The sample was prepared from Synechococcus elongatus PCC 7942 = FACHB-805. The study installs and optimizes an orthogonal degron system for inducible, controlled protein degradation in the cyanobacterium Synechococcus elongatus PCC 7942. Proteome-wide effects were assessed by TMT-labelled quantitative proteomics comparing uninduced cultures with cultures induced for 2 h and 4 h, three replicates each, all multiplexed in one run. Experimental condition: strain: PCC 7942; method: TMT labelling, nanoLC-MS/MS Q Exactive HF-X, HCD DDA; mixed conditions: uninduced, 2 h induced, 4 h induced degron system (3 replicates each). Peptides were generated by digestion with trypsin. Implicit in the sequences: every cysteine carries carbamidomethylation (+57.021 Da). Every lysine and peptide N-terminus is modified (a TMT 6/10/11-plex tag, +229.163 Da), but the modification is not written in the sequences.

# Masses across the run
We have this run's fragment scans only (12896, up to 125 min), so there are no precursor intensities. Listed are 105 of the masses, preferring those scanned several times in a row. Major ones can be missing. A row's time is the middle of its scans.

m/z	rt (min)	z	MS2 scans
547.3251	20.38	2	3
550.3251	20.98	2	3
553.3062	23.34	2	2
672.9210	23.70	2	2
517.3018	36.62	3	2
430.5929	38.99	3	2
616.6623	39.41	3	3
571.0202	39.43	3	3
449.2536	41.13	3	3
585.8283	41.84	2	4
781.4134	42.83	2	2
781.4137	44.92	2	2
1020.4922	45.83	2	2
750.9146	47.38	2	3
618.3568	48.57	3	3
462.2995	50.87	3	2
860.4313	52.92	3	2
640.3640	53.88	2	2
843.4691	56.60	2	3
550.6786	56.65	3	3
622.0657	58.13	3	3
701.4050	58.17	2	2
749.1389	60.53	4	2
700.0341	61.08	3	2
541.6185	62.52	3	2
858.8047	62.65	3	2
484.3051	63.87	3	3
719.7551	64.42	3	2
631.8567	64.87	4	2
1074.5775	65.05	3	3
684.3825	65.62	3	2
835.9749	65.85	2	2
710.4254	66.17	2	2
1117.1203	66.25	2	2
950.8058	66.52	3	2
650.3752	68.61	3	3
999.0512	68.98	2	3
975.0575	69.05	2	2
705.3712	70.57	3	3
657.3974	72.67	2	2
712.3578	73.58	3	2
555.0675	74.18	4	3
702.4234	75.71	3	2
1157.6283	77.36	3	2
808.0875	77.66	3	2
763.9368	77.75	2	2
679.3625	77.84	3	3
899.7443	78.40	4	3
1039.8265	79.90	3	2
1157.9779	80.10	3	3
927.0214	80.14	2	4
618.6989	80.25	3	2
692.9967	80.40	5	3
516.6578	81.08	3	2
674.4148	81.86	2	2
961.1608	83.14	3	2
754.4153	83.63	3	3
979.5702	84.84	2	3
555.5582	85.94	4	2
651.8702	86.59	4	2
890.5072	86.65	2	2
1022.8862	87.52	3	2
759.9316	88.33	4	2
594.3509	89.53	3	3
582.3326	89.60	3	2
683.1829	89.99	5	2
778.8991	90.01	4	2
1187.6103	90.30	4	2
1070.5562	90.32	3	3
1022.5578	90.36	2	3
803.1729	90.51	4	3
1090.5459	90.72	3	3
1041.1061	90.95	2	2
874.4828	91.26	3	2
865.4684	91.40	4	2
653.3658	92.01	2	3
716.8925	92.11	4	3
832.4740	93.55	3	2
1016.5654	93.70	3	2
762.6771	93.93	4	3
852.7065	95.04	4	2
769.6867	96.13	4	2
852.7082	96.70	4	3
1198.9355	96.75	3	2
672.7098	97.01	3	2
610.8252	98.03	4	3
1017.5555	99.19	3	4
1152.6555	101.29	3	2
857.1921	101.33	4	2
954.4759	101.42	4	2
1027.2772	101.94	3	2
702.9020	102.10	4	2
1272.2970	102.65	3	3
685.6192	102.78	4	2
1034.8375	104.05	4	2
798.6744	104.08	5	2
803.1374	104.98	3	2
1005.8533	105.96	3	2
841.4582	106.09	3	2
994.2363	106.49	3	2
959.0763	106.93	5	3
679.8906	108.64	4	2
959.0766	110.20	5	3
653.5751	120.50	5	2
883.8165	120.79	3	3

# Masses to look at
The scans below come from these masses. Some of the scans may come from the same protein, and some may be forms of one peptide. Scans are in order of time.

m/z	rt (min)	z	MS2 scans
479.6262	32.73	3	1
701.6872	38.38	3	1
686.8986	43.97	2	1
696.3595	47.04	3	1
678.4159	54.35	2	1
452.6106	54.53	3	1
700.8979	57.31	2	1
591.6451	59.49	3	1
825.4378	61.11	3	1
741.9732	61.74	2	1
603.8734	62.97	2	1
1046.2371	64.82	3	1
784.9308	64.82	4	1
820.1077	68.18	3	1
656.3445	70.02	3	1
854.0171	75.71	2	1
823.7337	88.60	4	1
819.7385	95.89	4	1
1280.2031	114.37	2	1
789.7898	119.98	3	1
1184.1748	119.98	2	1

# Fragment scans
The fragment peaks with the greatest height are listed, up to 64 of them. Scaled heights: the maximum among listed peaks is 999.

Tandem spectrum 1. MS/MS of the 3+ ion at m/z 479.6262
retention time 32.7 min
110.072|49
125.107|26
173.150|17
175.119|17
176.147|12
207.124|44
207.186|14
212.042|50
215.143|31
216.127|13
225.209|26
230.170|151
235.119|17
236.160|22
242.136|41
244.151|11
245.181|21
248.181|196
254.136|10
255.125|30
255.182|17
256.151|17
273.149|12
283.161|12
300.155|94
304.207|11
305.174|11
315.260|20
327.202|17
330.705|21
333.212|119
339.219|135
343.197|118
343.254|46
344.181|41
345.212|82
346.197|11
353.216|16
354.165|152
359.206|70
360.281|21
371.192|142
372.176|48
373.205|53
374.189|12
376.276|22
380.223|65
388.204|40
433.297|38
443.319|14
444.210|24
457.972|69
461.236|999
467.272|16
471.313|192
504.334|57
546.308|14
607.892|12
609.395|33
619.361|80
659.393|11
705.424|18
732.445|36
Putative peptide: LQPHLDAGK
Confidence in the match: firm
Also possible: n/a
Fragment matches:
m/z 110.072: imm H
m/z 230.170: whole tag
m/z 315.260: a1+
m/z 343.254: b1+
m/z 353.216: b4++
m/z 376.276: y1+
m/z 433.297: y2+
m/z 443.319: a2+
m/z 467.272: b6++
m/z 471.313: b2+
m/z 504.334: y3+
m/z 619.361: y4+
m/z 705.424: b4+
m/z 732.445: y5+

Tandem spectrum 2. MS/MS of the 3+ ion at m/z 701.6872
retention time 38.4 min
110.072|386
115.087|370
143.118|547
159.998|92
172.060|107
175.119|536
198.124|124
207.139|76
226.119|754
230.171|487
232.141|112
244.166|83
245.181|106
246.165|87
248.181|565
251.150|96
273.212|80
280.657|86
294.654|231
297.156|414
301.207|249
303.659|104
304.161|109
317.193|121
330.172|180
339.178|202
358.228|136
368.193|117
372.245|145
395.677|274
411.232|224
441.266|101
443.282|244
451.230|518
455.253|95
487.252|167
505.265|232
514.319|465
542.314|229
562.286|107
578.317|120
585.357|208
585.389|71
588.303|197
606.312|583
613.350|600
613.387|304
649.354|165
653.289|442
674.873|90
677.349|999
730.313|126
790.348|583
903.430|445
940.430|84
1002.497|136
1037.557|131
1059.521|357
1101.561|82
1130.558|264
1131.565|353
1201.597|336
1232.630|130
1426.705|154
Putative peptide: AGM[Oxidation]TAPQAAGVIHSDFER
Confidence in the match: firm
Also possible: n/a
Fragment matches:
m/z 110.072: imm H
m/z 175.119: y1+
m/z 226.119: y3++
m/z 230.171: whole tag
m/z 251.150: internal IH
m/z 273.212: a1+
m/z 297.156: internal APQ
m/z 301.207: b1+
m/z 304.161: y2+
m/z 358.228: b2+
m/z 368.193: internal APQA
m/z 395.677: y6++
m/z 441.266: b3-CH4SO+
m/z 451.230: y3+
m/z 487.252: b3-H2O+
m/z 505.265: b3+
m/z 542.314: b4-CH4SO+
m/z 578.317: a4+
m/z 588.303: b4-H2O+
m/z 606.312: b4+
m/z 613.350: b5-CH4SO+
m/z 649.354: a5+
m/z 653.289: y5+
m/z 677.349: b5+
m/z 790.348: y6+
m/z 903.430: y7+
m/z 1002.497: y8+
m/z 1037.557: b10-CH4SO+
m/z 1059.521: y9+
m/z 1101.561: b10+
m/z 1130.558: y10+
m/z 1131.565: y10+ M+1
m/z 1201.597: y11+
m/z 1426.705: y13+

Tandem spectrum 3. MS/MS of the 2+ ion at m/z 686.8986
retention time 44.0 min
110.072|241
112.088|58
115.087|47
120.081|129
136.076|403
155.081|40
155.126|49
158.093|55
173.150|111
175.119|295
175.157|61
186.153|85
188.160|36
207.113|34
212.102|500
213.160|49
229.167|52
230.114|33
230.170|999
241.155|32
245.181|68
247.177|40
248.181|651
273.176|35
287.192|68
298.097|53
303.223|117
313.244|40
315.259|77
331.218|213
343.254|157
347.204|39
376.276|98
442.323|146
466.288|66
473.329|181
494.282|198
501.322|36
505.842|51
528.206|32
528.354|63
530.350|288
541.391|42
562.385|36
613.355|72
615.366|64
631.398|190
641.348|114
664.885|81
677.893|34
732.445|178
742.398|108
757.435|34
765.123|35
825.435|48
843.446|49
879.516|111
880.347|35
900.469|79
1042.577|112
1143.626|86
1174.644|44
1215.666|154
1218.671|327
Putative peptide: TYFTTGPK
Confidence in the match: firm
Also possible: n/a
Fragment matches:
m/z 120.081: imm F
m/z 136.076: imm Y
m/z 230.170: whole tag
m/z 303.223: a1+
m/z 331.218: b1+
m/z 376.276: y1+
m/z 466.288: a2+
m/z 473.329: y2+
m/z 494.282: b2+
m/z 530.350: y3+
m/z 613.355: a3+
m/z 631.398: y4+
m/z 641.348: b3+
m/z 677.893: parent-H2O++
m/z 732.445: y5+
m/z 742.398: b4+
m/z 825.435: b5-H2O+
m/z 843.446: b5+
m/z 879.516: y6+
m/z 900.469: b6+
m/z 1042.577: y7+

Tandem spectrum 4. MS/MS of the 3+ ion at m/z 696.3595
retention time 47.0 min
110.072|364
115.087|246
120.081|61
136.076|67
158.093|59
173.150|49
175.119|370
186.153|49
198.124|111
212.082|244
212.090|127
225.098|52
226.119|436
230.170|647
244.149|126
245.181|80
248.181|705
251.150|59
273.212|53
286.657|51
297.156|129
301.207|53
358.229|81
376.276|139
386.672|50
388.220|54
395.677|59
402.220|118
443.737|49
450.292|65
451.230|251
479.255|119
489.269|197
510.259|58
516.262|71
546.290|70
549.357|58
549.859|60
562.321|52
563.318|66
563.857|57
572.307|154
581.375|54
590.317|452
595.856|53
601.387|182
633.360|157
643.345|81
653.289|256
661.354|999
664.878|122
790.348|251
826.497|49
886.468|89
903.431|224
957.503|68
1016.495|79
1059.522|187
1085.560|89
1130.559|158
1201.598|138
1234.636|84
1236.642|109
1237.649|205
Against scan 2, the neutral mass is about 15.98 Da lighter. Shared peaks include scan 2's y3++, y5+, y6+, y6++, y7+, y9+, y10+ and y11+. Moved by the same mass: that scan's b3+ to 489.269, b4+ to 590.317, b5+ to 661.354, b10+ to 1085.560.
Putative peptide: AGMTAPQAAGVIHSDFER
Confidence in the match: firm
Also possible: n/a
Fragment matches:
m/z 110.072: imm H
m/z 120.081: imm F
m/z 158.093: y1-NH3+
m/z 175.119: y1+
m/z 225.098: internal HS
m/z 226.119: y3++
m/z 230.170: whole tag
m/z 251.150: internal IH
m/z 273.212: a1+
m/z 297.156: internal APQ
m/z 301.207: b1+
m/z 358.229: b2+
m/z 386.672: y6-H2O++
m/z 395.677: y6++
m/z 451.230: y3+
m/z 489.269: b3+
m/z 562.321: a4+
m/z 572.307: b4-H2O+
m/z 590.317: b4+
m/z 633.360: a5+
m/z 643.345: b5-H2O+
m/z 653.289: y5+
m/z 661.354: b5+
m/z 790.348: y6+
m/z 886.468: b7+
m/z 903.431: y7+
m/z 957.503: b8+
m/z 1059.522: y9+
m/z 1085.560: b10+
m/z 1130.559: y10+
m/z 1201.598: y11+

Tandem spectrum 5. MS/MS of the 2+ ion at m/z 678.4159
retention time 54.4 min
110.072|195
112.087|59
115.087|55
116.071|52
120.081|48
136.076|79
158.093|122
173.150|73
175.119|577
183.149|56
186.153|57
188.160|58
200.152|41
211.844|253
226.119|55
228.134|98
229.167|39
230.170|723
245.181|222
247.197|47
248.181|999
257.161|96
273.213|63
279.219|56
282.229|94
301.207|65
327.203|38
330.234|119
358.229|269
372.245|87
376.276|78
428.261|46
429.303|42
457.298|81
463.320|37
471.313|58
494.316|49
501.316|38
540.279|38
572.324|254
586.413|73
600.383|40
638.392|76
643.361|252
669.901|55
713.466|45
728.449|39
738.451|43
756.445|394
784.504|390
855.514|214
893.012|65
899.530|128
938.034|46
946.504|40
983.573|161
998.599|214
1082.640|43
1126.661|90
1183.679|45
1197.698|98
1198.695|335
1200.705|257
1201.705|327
Putative peptide: QVDAIVQVVR
Confidence in the match: firm
Also possible: n/a
Fragment matches:
m/z 112.087: imm R-NH3
m/z 158.093: y1-NH3+
m/z 175.119: y1+
m/z 230.170: whole tag
m/z 257.161: y2-NH3+
m/z 327.203: internal VQV
m/z 330.234: a1+
m/z 358.229: b1+
m/z 429.303: a2+
m/z 457.298: b2+
m/z 501.316: y4+
m/z 572.324: b3+
m/z 600.383: y5+
m/z 643.361: b4+
m/z 669.901: parent-NH3++
m/z 713.466: y6+
m/z 728.449: a5+
m/z 756.445: b5+
m/z 784.504: y7+
m/z 855.514: b6+
m/z 899.530: y8+
m/z 983.573: b7+
m/z 998.599: y9+
m/z 1082.640: b8+

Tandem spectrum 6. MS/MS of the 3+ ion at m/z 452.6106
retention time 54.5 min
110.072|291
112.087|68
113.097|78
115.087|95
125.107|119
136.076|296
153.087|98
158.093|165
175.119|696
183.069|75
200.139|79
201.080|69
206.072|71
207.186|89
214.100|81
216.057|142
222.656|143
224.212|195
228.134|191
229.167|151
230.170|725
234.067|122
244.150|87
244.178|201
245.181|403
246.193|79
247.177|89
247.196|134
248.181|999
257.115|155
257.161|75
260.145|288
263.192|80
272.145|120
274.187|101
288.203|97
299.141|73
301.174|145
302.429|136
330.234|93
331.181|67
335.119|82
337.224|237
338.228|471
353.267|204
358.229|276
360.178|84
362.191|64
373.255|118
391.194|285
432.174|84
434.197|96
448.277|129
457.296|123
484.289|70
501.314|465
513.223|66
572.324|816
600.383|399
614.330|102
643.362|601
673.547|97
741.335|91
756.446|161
Same neutral mass as scan 5, in a different charge state and at about the same time. Recurring here: scan 5's b1+, b2+, b3+, b4+, b5+, y1+, y4+ and y5+.
Putative peptide: QVDAIVQVVR
Confidence in the match: firm
Also possible: n/a
Fragment matches:
m/z 112.087: imm R-NH3
m/z 158.093: y1-NH3+
m/z 175.119: y1+
m/z 230.170: whole tag
m/z 257.161: y2-NH3+
m/z 274.187: y2+
m/z 330.234: a1+
m/z 358.229: b1+
m/z 373.255: y3+
m/z 457.296: b2+
m/z 484.289: y4-NH3+
m/z 501.314: y4+
m/z 572.324: b3+
m/z 600.383: y5+
m/z 643.362: b4+
m/z 756.446: b5+

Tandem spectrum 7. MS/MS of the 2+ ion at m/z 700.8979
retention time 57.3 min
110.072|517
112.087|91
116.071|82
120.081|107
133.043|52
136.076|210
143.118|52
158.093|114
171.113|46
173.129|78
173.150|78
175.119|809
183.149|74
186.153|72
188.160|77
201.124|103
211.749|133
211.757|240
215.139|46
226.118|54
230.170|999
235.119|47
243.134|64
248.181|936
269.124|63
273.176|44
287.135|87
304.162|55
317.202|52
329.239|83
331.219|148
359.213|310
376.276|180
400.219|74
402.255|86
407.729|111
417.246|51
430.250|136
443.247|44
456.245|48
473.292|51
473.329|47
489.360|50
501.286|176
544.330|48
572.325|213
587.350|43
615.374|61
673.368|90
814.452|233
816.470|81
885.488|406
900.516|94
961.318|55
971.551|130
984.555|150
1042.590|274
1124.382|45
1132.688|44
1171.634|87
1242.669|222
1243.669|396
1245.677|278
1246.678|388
Putative peptide: EAAAELAVLER
Confidence in the match: firm
Also possible: n/a
Fragment matches:
m/z 112.087: imm R-NH3
m/z 158.093: y1-NH3+
m/z 175.119: y1+
m/z 230.170: whole tag
m/z 287.135: y2-NH3+
m/z 304.162: y2+
m/z 331.219: a1+
m/z 359.213: b1+
m/z 400.219: y3-NH3+
m/z 402.255: a2+
m/z 417.246: y3+
m/z 430.250: b2+
m/z 473.292: a3+
m/z 501.286: b3+
m/z 544.330: a4+
m/z 572.325: b4+
m/z 587.350: y5+
m/z 814.452: b6+
m/z 885.488: b7+
m/z 900.516: y8+
m/z 971.551: y9+
m/z 984.555: b8+
m/z 1042.590: y10+

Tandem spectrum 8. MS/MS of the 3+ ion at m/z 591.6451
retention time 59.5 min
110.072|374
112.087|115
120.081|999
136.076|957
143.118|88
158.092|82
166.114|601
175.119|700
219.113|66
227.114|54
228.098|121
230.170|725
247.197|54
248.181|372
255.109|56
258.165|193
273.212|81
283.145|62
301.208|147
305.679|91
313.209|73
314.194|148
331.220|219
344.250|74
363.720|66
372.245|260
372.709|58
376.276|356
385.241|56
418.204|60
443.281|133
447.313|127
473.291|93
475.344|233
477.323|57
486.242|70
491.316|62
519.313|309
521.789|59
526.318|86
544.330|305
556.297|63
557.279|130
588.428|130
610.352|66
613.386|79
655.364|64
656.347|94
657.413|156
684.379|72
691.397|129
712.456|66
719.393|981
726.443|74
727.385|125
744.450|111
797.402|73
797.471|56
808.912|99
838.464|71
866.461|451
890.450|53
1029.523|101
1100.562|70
Putative peptide: AAFAEFYAVAGDRR
Confidence in the match: firm
Also possible: n/a
Fragment matches:
m/z 112.087: imm R-NH3
m/z 120.081: imm F
m/z 136.076: imm Y
m/z 158.092: y1-NH3+
m/z 166.114: y2++
m/z 175.119: y1+
m/z 219.113: internal AF
m/z 230.170: whole tag
m/z 273.212: a1+
m/z 301.208: b1+
m/z 313.209: y2-H2O+
m/z 314.194: y2-NH3+
m/z 331.220: y2+
m/z 344.250: a2+
m/z 372.245: b2+
m/z 372.709: y7++
m/z 486.242: y4-NH3+
m/z 491.316: a3+
m/z 519.313: b3+
m/z 556.297: y5-H2O+
m/z 557.279: y5-NH3+
m/z 655.364: y6-H2O+
m/z 656.347: y6-NH3+
m/z 691.397: a5+
m/z 719.393: b5+
m/z 727.385: y7-NH3+
m/z 838.464: a6+
m/z 866.461: b6+
m/z 890.450: y8-NH3+
m/z 1029.523: b7+
m/z 1100.562: b8+

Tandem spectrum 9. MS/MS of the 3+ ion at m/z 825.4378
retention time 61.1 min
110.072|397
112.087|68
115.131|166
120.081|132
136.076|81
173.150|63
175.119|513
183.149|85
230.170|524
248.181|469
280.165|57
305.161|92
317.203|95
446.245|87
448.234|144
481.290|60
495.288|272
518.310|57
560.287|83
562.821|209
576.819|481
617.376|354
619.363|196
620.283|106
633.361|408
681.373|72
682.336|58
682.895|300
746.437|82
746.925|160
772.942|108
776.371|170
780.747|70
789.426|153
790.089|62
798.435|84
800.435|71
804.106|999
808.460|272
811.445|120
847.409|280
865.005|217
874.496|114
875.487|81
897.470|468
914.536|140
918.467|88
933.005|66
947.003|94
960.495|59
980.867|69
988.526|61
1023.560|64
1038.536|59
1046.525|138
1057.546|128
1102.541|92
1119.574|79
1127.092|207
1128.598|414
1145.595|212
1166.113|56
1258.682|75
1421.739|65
Putative peptide: SEGKEYIVQEGDVM[Oxidation]LFR
Confidence in the match: firm
Also possible: n/a
Fragment matches:
m/z 112.087: imm R-NH3
m/z 120.081: imm F
m/z 136.076: imm Y
m/z 175.119: y1+
m/z 230.170: whole tag
m/z 305.161: y2-NH3+
m/z 317.203: b1+
m/z 446.245: b2+
m/z 495.288: b5++
m/z 518.310: y4-CH4SO+
m/z 576.819: b6++
m/z 617.376: y5-CH4SO+
m/z 633.361: b7++
m/z 681.373: y5+
m/z 682.895: b8++
m/z 746.925: b9++
m/z 789.426: y7-CH4SO+
m/z 804.106: parent-CH4SO+++
m/z 811.445: b10++
m/z 897.470: b12++
m/z 918.467: y8-CH4SO+
m/z 947.003: b13++
m/z 1046.525: y9-CH4SO+
m/z 1145.595: y10-CH4SO+
m/z 1258.682: y11-CH4SO+
m/z 1421.739: y12-CH4SO+

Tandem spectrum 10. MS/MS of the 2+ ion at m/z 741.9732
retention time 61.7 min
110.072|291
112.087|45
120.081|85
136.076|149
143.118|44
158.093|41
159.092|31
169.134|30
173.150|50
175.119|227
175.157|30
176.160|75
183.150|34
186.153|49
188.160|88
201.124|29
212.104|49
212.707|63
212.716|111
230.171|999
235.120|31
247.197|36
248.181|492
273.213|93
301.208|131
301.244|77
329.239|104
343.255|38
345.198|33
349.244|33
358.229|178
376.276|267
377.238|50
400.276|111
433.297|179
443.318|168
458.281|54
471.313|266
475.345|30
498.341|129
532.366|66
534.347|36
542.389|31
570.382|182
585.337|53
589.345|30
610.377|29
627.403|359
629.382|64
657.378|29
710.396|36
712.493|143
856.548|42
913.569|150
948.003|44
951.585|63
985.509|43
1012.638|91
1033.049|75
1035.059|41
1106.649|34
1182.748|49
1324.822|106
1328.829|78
Putative peptide: AGIVGLPNVGK
Confidence in the match: firm
Also possible: n/a
Fragment matches:
m/z 230.171: whole tag
m/z 273.213: a1+
m/z 301.208: b1+
m/z 358.229: b2+
m/z 376.276: y1+
m/z 433.297: y2+
m/z 443.318: a3+
m/z 471.313: b3+
m/z 532.366: y3+
m/z 542.389: a4+
m/z 570.382: b4+
m/z 627.403: b5+
m/z 629.382: y4-NH3+
m/z 856.548: y6+
m/z 913.569: y7+
m/z 951.585: b8+
m/z 1012.638: y8+
m/z 1182.748: y10+

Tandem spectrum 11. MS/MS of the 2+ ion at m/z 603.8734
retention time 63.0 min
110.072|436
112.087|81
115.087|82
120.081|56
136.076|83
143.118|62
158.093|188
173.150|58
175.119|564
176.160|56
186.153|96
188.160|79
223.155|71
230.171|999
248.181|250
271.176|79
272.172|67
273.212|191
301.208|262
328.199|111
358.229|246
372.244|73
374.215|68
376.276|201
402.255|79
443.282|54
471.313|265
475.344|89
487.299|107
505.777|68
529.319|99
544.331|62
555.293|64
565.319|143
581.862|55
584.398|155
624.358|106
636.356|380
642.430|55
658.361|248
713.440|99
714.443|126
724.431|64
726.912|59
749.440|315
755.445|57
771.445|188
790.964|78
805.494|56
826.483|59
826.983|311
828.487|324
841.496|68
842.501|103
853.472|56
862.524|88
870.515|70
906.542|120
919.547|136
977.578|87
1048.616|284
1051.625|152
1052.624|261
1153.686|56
Putative peptide: ATYALLGLR
Confidence in the match: firm
Also possible: n/a
Fragment matches:
m/z 112.087: imm R-NH3
m/z 136.076: imm Y
m/z 158.093: y1-NH3+
m/z 175.119: y1+
m/z 230.171: whole tag
m/z 271.176: y2-NH3+
m/z 273.212: a1+
m/z 301.208: b1+
m/z 328.199: y3-NH3+
m/z 402.255: b2+
m/z 565.319: b3+
m/z 636.356: b4+
m/z 642.430: y6+
m/z 749.440: b5+
m/z 805.494: y7+
m/z 862.524: b6+
m/z 906.542: y8+
m/z 919.547: b7+
Likely co-fragmented peptide: QLIEQLEVHIQAR [z=3] - y3+ 374.215, b2+ 471.313, y4+ 487.299, b3+ 584.398, y5+ 624.358, b4+ 713.440, b5+ 841.496

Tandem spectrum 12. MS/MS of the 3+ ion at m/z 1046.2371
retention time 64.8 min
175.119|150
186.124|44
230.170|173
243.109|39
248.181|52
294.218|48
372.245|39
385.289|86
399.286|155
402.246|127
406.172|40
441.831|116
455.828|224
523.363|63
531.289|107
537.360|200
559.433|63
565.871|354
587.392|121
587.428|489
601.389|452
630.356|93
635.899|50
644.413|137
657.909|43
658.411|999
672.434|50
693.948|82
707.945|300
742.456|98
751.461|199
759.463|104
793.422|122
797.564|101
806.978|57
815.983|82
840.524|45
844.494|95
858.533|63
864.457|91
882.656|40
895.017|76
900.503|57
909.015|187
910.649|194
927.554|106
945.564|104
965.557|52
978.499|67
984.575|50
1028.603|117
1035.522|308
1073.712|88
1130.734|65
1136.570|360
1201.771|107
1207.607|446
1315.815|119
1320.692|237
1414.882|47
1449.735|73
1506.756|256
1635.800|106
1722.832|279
Putative peptide: KPLIYGANVSEGELATGNAYVEQVR
Confidence in the match: firm
Also possible: n/a
Fragment matches:
m/z 175.119: y1+
m/z 230.170: whole tag
m/z 243.109: internal GAN
m/z 294.218: b1++
m/z 399.286: b3++
m/z 402.246: y3+
m/z 406.172: internal YGAN
m/z 455.828: b4++
m/z 531.289: y4+
m/z 537.360: b5++
m/z 559.433: a1+
m/z 565.871: b6++
m/z 587.428: b1+
m/z 601.389: b7++
m/z 630.356: y5+
m/z 658.411: b8++
m/z 707.945: b9++
m/z 742.456: b10-H2O++
m/z 751.461: b10++
m/z 793.422: y6+
m/z 797.564: b3+
m/z 806.978: b11-H2O++
m/z 815.983: b11++
m/z 844.494: b12++
m/z 864.457: y7+
m/z 882.656: a4+
m/z 900.503: b13-NH3++
m/z 909.015: b13++
m/z 910.649: b4+
m/z 965.557: b14++
m/z 978.499: y8+
m/z 1035.522: y9+
m/z 1073.712: b5+
m/z 1130.734: b6+
m/z 1136.570: y10+
m/z 1201.771: b7+
m/z 1207.607: y11+
m/z 1315.815: b8+
m/z 1320.692: y12+
m/z 1414.882: b9+
m/z 1449.735: y13+
m/z 1506.756: y14+
m/z 1635.800: y15+
m/z 1722.832: y16+

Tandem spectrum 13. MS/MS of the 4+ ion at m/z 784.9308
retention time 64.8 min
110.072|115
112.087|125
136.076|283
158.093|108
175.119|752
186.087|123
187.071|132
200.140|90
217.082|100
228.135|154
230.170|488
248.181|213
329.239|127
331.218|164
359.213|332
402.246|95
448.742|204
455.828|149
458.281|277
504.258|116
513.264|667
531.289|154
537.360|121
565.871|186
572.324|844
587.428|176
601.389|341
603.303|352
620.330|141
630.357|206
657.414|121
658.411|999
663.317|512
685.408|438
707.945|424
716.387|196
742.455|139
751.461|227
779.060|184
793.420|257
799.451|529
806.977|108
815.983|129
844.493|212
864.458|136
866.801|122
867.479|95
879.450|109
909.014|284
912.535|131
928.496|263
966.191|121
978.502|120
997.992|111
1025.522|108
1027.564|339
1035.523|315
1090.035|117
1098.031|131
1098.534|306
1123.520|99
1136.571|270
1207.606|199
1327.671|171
Same neutral mass as scan 12, in a different charge state and at about the same time. Shared peaks include scan 12's y4+, y5+, y6+, y7+, y8+, y9+, y10+ and y11+.
Putative peptide: KPLIYGANVSEGELATGNAYVEQVR
Confidence in the match: firm
Also possible: n/a
Fragment matches:
m/z 112.087: imm R-NH3
m/z 136.076: imm Y
m/z 158.093: y1-NH3+
m/z 175.119: y1+
m/z 186.087: internal AN
m/z 187.071: internal EG
m/z 200.140: internal QV-CO
m/z 217.082: internal SE
m/z 228.135: internal QV
m/z 230.170: whole tag
m/z 402.246: y3+
m/z 455.828: b4++
m/z 531.289: y4+
m/z 537.360: b5++
m/z 565.871: b6++
m/z 587.428: b1+
m/z 601.389: b7++
m/z 630.357: y5+
m/z 658.411: b8++
m/z 707.945: b9++
m/z 742.455: b10-H2O++
m/z 751.461: b10++
m/z 793.420: y6+
m/z 806.977: b11-H2O++
m/z 815.983: b11++
m/z 844.493: b12++
m/z 864.458: y7+
m/z 909.014: b13++
m/z 978.502: y8+
m/z 1035.523: y9+
m/z 1136.571: y10+
m/z 1207.606: y11+
Likely co-fragmented peptide: EVNINLDNADEYIGMTRR [z=3] - y2+ 331.218, b2+ 458.281, b3+ 572.324, y5+ 620.330, b4+ 685.408, b5+ 799.451, b6+ 912.535, y8+ 1025.522, b7+ 1027.564, b10+ 1327.671

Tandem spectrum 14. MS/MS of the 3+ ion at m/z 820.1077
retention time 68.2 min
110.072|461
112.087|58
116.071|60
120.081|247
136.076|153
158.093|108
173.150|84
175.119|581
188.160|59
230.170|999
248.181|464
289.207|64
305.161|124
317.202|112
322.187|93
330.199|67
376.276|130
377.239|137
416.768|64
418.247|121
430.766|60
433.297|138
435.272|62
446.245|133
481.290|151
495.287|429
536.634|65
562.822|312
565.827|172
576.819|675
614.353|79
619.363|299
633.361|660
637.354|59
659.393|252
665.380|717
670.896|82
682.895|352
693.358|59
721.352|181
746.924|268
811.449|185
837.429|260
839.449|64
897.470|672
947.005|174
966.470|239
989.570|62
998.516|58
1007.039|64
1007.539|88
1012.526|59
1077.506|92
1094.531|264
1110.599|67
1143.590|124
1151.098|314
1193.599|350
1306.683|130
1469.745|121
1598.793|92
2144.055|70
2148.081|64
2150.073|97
Relative to scan 9, this peptide measures about 15.99 Da lighter. Shared peaks include scan 9's b6++, b7++, b8++, b9++, b10++, b12++, b13++ and y1+. Shifted by that mass: scan 9's y5+ to 665.380.
Putative peptide: SEGKEYIVQEGDVMLFR
Confidence in the match: firm
Also possible: n/a
Fragment matches:
m/z 112.087: imm R-NH3
m/z 120.081: imm F
m/z 136.076: imm Y
m/z 158.093: y1-NH3+
m/z 175.119: y1+
m/z 230.170: whole tag
m/z 289.207: a1+
m/z 305.161: y2-NH3+
m/z 317.202: b1+
m/z 322.187: y2+
m/z 418.247: a2+
m/z 430.766: b4++
m/z 435.272: y3+
m/z 446.245: b2+
m/z 495.287: b5++
m/z 576.819: b6++
m/z 633.361: b7++
m/z 665.380: y5+
m/z 682.895: b8++
m/z 746.924: b9++
m/z 811.449: b10++
m/z 837.429: y7+
m/z 897.470: b12++
m/z 947.005: b13++
m/z 966.470: y8+
m/z 989.570: b5+
m/z 998.516: y15-NH3++
m/z 1007.039: y15++
m/z 1007.539: y15++ M+1
m/z 1012.526: b14++
m/z 1077.506: y9-NH3+
m/z 1094.531: y9+
m/z 1193.599: y10+
m/z 1306.683: y11+
m/z 1469.745: y12+
m/z 1598.793: y13+

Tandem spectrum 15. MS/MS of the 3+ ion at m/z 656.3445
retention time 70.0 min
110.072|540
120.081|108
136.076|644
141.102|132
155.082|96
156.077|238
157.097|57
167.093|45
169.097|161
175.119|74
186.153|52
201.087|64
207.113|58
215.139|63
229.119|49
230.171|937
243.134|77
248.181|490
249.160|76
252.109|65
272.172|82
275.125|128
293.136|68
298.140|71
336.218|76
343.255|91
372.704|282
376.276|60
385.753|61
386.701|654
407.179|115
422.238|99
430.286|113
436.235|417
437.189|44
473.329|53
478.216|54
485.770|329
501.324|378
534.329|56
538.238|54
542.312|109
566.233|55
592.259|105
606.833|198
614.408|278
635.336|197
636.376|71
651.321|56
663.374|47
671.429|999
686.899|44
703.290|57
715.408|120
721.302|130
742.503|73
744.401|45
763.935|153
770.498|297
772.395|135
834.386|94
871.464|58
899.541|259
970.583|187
Putative peptide: LSAIGVEAYLENAGGHH
Confidence in the match: firm
Also possible: n/a
Fragment matches:
m/z 110.072: imm H
m/z 136.076: imm Y
m/z 156.077: y1+
m/z 157.097: internal GV
m/z 201.087: internal EA
m/z 215.139: internal LE-CO
m/z 229.119: internal VE
m/z 230.171: whole tag
m/z 243.134: internal LE
m/z 252.109: internal GGH
m/z 275.125: y2-H2O+
m/z 293.136: y2+
m/z 343.255: b1+
m/z 407.179: y4+
m/z 430.286: b2+
m/z 473.329: a3+
m/z 478.216: y5+
m/z 501.324: b3+
m/z 592.259: y6+
m/z 614.408: b4+
m/z 671.429: b5+
m/z 703.290: y7-H2O+
m/z 721.302: y7+
m/z 742.503: a6+
m/z 770.498: b6+
m/z 834.386: y8+
m/z 899.541: b7+
m/z 970.583: b8+

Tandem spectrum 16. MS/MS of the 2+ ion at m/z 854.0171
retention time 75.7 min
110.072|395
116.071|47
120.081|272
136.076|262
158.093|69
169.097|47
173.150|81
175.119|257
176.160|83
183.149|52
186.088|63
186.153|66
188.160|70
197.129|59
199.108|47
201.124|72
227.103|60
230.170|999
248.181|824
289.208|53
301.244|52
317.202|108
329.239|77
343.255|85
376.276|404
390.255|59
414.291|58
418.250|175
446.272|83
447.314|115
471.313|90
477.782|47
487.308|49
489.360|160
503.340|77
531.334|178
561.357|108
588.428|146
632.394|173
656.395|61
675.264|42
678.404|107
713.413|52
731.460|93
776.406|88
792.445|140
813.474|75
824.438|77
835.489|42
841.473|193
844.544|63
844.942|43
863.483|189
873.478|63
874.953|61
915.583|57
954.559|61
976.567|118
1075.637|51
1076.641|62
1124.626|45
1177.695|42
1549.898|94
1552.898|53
Putative peptide: STLFNALVANAK
Confidence in the match: firm
Also possible: n/a
Fragment matches:
m/z 120.081: imm F
m/z 230.170: whole tag
m/z 289.208: a1+
m/z 317.202: b1+
m/z 376.276: y1+
m/z 390.255: a2+
m/z 418.250: b2+
m/z 447.314: y2+
m/z 503.340: a3+
m/z 531.334: b3+
m/z 561.357: y3+
m/z 632.394: y4+
m/z 678.404: b4+
m/z 731.460: y5+
m/z 792.445: b5+
m/z 835.489: a6+
m/z 844.544: y6+
m/z 863.483: b6+
m/z 915.583: y7+
m/z 976.567: b7+
m/z 1075.637: b8+
m/z 1076.641: b8+ M+1

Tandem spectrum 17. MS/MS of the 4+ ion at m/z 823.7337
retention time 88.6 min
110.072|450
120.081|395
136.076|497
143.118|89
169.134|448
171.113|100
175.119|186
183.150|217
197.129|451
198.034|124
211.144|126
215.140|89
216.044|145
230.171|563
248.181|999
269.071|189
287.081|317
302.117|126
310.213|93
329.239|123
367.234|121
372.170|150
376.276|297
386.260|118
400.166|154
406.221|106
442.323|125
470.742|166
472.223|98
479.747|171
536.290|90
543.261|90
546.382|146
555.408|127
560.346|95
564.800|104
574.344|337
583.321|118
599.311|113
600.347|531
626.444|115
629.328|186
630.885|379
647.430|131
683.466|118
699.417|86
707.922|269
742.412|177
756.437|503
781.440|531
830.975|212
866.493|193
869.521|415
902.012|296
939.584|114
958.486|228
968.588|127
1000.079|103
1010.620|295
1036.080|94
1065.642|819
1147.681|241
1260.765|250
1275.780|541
Putative peptide: VIIAGAGGAAHLPGM[Oxidation]VAALTPLPVIGVPVQTR
Confidence in the match: firm
Also possible: n/a
Fragment matches:
m/z 110.072: imm H
m/z 143.118: internal VA-CO
m/z 169.134: internal PV-CO
m/z 171.113: internal VA
m/z 175.119: y1+
m/z 183.150: internal LP-CO
m/z 197.129: internal PV
m/z 211.144: internal LP
m/z 215.140: internal LT
m/z 230.171: whole tag
m/z 302.117: internal PGM[Oxidation]
m/z 310.213: internal LPV
m/z 329.239: b1+
m/z 367.234: internal PVIG
m/z 442.323: b2+
m/z 472.223: internal PGM[Oxidation]VA
m/z 543.261: internal PGM[Oxidation]VAA
m/z 555.408: b3+
m/z 574.344: b11++
m/z 583.321: y5-NH3+
m/z 600.347: y5+
m/z 626.444: b4+
m/z 630.885: b12++
m/z 683.466: b5+
m/z 699.417: y6+
m/z 707.922: b14++
m/z 756.437: y7+
m/z 781.440: b15++
m/z 830.975: b16++
m/z 866.493: b17++
m/z 869.521: y8+
m/z 902.012: b18++
m/z 939.584: b9+
m/z 968.588: y9+
m/z 1000.079: b20-H2O++
m/z 1010.620: b10+
m/z 1065.642: y10+
m/z 1147.681: b11+
m/z 1260.765: b12+
m/z 1275.780: y12+

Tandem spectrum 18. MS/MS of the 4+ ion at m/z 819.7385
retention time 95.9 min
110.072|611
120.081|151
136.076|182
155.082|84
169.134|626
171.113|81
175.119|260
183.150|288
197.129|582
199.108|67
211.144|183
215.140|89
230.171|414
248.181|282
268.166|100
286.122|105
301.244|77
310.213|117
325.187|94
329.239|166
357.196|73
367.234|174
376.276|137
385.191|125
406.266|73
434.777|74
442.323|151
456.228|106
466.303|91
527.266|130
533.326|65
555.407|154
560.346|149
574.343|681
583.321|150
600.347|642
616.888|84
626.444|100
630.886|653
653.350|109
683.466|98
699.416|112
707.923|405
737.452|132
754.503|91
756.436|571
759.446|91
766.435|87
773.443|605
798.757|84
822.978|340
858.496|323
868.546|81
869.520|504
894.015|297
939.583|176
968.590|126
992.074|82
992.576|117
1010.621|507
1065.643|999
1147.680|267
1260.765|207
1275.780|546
Relative to scan 17, the neutral mass is about 15.98 Da lighter. Shared peaks include that scan's y1+, y5+, y6+, y7+, y8+, y9+, y10+ and y12+. Moved by the same mass, divided by the ion's charge: scan 17's b15++ to 773.443, b16++ to 822.978, b17++ to 858.496, b18++ to 894.015.
Putative peptide: VIIAGAGGAAHLPGMVAALTPLPVIGVPVQTR
Confidence in the match: firm
Also possible: n/a
Fragment matches:
m/z 110.072: imm H
m/z 155.082: internal PG
m/z 169.134: internal PV-CO
m/z 171.113: internal VA
m/z 175.119: y1+
m/z 183.150: internal LP-CO
m/z 197.129: internal PV
m/z 199.108: internal TP
m/z 211.144: internal LP
m/z 215.140: internal LT
m/z 230.171: whole tag
m/z 268.166: internal LPG
m/z 286.122: internal PGM
m/z 301.244: a1+
m/z 310.213: internal LPV
m/z 325.187: internal PVQ
m/z 329.239: b1+
m/z 367.234: internal PVIG
m/z 385.191: internal PGMV
m/z 442.323: b2+
m/z 456.228: internal PGMVA
m/z 466.303: internal PVIGV
m/z 527.266: internal PGMVAA
m/z 533.326: y10++
m/z 555.407: b3+
m/z 574.343: b11++
m/z 583.321: y5-NH3+
m/z 600.347: y5+
m/z 626.444: b4+
m/z 630.886: b12++
m/z 683.466: b5+
m/z 699.416: y6+
m/z 707.923: b14++
m/z 754.503: b6+
m/z 756.436: y7+
m/z 773.443: b15++
m/z 822.978: b16++
m/z 858.496: b17++
m/z 868.546: b8+
m/z 869.520: y8+
m/z 894.015: b18++
m/z 939.583: b9+
m/z 968.590: y9+
m/z 992.074: b20-H2O++
m/z 992.576: b20-H2O++ M+1
m/z 1010.621: b10+
m/z 1065.643: y10+
m/z 1147.680: b11+
m/z 1260.765: b12+
m/z 1275.780: y12+

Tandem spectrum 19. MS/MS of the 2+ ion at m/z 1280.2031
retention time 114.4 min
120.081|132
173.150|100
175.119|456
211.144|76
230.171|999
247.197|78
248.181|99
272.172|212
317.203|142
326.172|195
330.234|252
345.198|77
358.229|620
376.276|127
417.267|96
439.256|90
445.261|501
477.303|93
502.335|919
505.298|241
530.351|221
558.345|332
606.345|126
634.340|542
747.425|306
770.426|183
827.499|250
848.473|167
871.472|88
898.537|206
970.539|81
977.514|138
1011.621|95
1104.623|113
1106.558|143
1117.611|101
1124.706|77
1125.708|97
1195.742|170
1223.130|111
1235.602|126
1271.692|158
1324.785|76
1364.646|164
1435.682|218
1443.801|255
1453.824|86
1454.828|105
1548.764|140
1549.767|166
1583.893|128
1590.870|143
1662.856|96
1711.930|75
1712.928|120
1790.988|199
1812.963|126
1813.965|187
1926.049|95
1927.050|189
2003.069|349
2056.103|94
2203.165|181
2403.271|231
Putative peptide: QFELTEEEEALIAPLDLLTR
Confidence in the match: good
Also possible: n/a
Fragment matches:
m/z 120.081: imm F
m/z 175.119: y1+
m/z 211.144: internal PL
m/z 230.171: whole tag
m/z 326.172: internal PLD
m/z 330.234: a1+
m/z 358.229: b1+
m/z 439.256: internal PLDL
m/z 477.303: a2+
m/z 502.335: y4+
m/z 505.298: b2+
m/z 606.345: a3+
m/z 634.340: b3+
m/z 747.425: b4+
m/z 827.499: y7+
m/z 848.473: b5+
m/z 898.537: y8+
m/z 977.514: b6+
m/z 1011.621: y9+
m/z 1106.558: b7+
m/z 1124.706: y10+
m/z 1125.708: y10+ M+1
m/z 1195.742: y11+
m/z 1235.602: b8+
m/z 1324.785: y12+
m/z 1364.646: b9+
m/z 1435.682: b10+
m/z 1453.824: y13+
m/z 1454.828: y13+ M+1
m/z 1548.764: b11+
m/z 1549.767: b11+ M+1
m/z 1812.963: y16+
m/z 1813.965: y16+ M+1
m/z 1926.049: y17+
m/z 1927.050: y17+ M+1

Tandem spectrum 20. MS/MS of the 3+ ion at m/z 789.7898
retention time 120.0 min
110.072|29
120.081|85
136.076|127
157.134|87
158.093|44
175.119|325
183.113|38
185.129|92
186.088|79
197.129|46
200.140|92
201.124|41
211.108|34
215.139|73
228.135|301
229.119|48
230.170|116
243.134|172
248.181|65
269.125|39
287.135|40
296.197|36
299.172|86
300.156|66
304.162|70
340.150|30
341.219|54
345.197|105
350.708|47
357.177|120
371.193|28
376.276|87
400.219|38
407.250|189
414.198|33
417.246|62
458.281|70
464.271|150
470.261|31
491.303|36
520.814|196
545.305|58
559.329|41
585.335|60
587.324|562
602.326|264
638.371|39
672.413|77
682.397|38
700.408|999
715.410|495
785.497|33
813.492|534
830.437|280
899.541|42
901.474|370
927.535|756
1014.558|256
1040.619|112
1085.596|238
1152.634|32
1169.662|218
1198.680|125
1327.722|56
Putative peptide: DIEIINLELALADLGQIER
Confidence in the match: good
Also possible: n/a
Fragment matches:
m/z 157.134: internal LA-CO
m/z 158.093: y1-NH3+
m/z 175.119: y1+
m/z 185.129: internal LA
m/z 186.088: internal GQ
m/z 200.140: internal IN-CO
m/z 201.124: internal DL-CO
m/z 215.139: internal IE-CO
m/z 228.135: internal IN
m/z 229.119: internal DL
m/z 230.170: whole tag
m/z 243.134: internal IE
m/z 287.135: y2-NH3+
m/z 299.172: internal LGQ
m/z 300.156: internal LAD
m/z 304.162: y2+
m/z 341.219: internal IIN
m/z 345.197: b1+
m/z 357.177: internal NLE
m/z 371.193: internal QIE
m/z 400.219: y3-NH3+
m/z 414.198: internal DLGQ
m/z 417.246: y3+
m/z 458.281: b2+
m/z 470.261: internal EIIN
m/z 545.305: y4+
m/z 559.329: a3+
m/z 587.324: b3+
m/z 602.326: y5+
m/z 672.413: a4+
m/z 682.397: b4-H2O+
m/z 700.408: b4+
m/z 715.410: y6+
m/z 785.497: a5+
m/z 813.492: b5+
m/z 830.437: y7+
m/z 899.541: a6+
m/z 901.474: y8+
m/z 927.535: b6+
m/z 1014.558: y9+
m/z 1040.619: b7+
m/z 1085.596: y10+
m/z 1152.634: b8-NH3+
m/z 1169.662: b8+
m/z 1198.680: y11+
m/z 1327.722: y12+

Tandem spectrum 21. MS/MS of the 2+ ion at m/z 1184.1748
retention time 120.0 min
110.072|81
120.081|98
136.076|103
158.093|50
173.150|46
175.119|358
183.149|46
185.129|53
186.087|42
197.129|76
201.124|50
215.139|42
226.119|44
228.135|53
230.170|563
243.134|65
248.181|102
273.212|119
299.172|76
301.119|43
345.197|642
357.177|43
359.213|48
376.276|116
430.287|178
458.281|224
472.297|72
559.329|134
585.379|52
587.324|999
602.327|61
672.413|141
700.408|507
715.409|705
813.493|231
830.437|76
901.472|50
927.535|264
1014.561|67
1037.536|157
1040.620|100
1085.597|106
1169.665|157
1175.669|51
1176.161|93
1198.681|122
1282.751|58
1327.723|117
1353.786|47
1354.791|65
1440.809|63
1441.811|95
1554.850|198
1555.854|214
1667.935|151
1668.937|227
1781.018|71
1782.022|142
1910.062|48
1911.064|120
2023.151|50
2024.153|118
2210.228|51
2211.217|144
Same neutral mass as scan 20, in a different charge state and at about the same time. Shared peaks include scan 20's y5+, y6+, y7+, y8+, y9+, y10+, y11+ and y12+.
Putative peptide: DIEIINLELALADLGQIER
Confidence in the match: firm
Also possible: n/a
Fragment matches:
m/z 158.093: y1-NH3+
m/z 175.119: y1+
m/z 185.129: internal LA
m/z 186.087: internal GQ
m/z 215.139: internal IE-CO
m/z 228.135: internal IN
m/z 230.170: whole tag
m/z 243.134: internal IE
m/z 299.172: internal LGQ
m/z 345.197: b1+
m/z 357.177: internal NLE
m/z 430.287: a2+
m/z 458.281: b2+
m/z 559.329: a3+
m/z 587.324: b3+
m/z 602.327: y5+
m/z 672.413: a4+
m/z 700.408: b4+
m/z 715.409: y6+
m/z 813.493: b5+
m/z 830.437: y7+
m/z 901.472: y8+
m/z 927.535: b6+
m/z 1014.561: y9+
m/z 1040.620: b7+
m/z 1085.597: y10+
m/z 1169.665: b8+
m/z 1175.669: parent-NH3++
m/z 1176.161: parent-NH3++ M+1
m/z 1198.681: y11+
m/z 1282.751: b9+
m/z 1327.723: y12+
m/z 1353.786: b10+
m/z 1354.791: b10+ M+1
m/z 1440.809: y13+
m/z 1441.811: y13+ M+1
m/z 1554.850: y14+
m/z 1555.854: y14+ M+1
m/z 1667.935: y15+
m/z 1668.937: y15+ M+1
m/z 1781.018: y16+
m/z 1782.022: y16+ M+1
m/z 1910.062: y17+
m/z 2023.151: y18+
m/z 2024.153: y18+ M+1

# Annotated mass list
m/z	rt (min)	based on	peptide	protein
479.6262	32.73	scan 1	LQPHLDAGK	ychF
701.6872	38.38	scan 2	AGM[Oxidation]TAPQAAGVIHSDFER	ychF
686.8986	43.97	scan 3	TYFTTGPK	ychF
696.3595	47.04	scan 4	AGMTAPQAAGVIHSDFER	ychF
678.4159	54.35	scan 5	QVDAIVQVVR	ychF
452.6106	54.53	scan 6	QVDAIVQVVR	ychF
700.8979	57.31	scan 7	EAAAELAVLER	ychF
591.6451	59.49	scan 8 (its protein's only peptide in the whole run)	AAFAEFYAVAGDRR	Creatininase (Q31QH2) (rests on one peptide)
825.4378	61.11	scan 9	SEGKEYIVQEGDVM[Oxidation]LFR	ychF
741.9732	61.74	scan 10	AGIVGLPNVGK	ychF
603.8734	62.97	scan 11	ATYALLGLR	ychF
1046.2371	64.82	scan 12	KPLIYGANVSEGELATGNAYVEQVR	ychF
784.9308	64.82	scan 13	KPLIYGANVSEGELATGNAYVEQVR	ychF
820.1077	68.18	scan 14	SEGKEYIVQEGDVMLFR	ychF
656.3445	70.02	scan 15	LSAIGVEAYLENAGGHH	pur6
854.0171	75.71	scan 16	STLFNALVANAK	ychF
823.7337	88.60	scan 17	VIIAGAGGAAHLPGM[Oxidation]VAALTPLPVIGVPVQTR	pur6
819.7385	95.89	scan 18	VIIAGAGGAAHLPGMVAALTPLPVIGVPVQTR	pur6
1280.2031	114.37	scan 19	QFELTEEEEALIAPLDLLTR	ychF
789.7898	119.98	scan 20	DIEIINLELALADLGQIER	ychF
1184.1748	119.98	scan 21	DIEIINLELALADLGQIER	ychF

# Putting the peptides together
- Scans 1, 2, 3, 4, 5, 6, 7, 9, 10, 11, 12, 13, 14, 16, 19, 20 and 21: 12 peptides of Ribosome-binding ATPase YchF (ychF, Q31QT3). These scans cover residues 4-26, 96-105, 124-142, 156-175, 179-223, 272-288, 297-314 and 344-360 of its 363 residues.
- Scans 15, 17 and 18: 2 peptides of N5-carboxyaminoimidazole ribonucleotide mutase (pur6, Q8GMR3). These scans cover residues 107-138 and 206-222 of its 222 residues.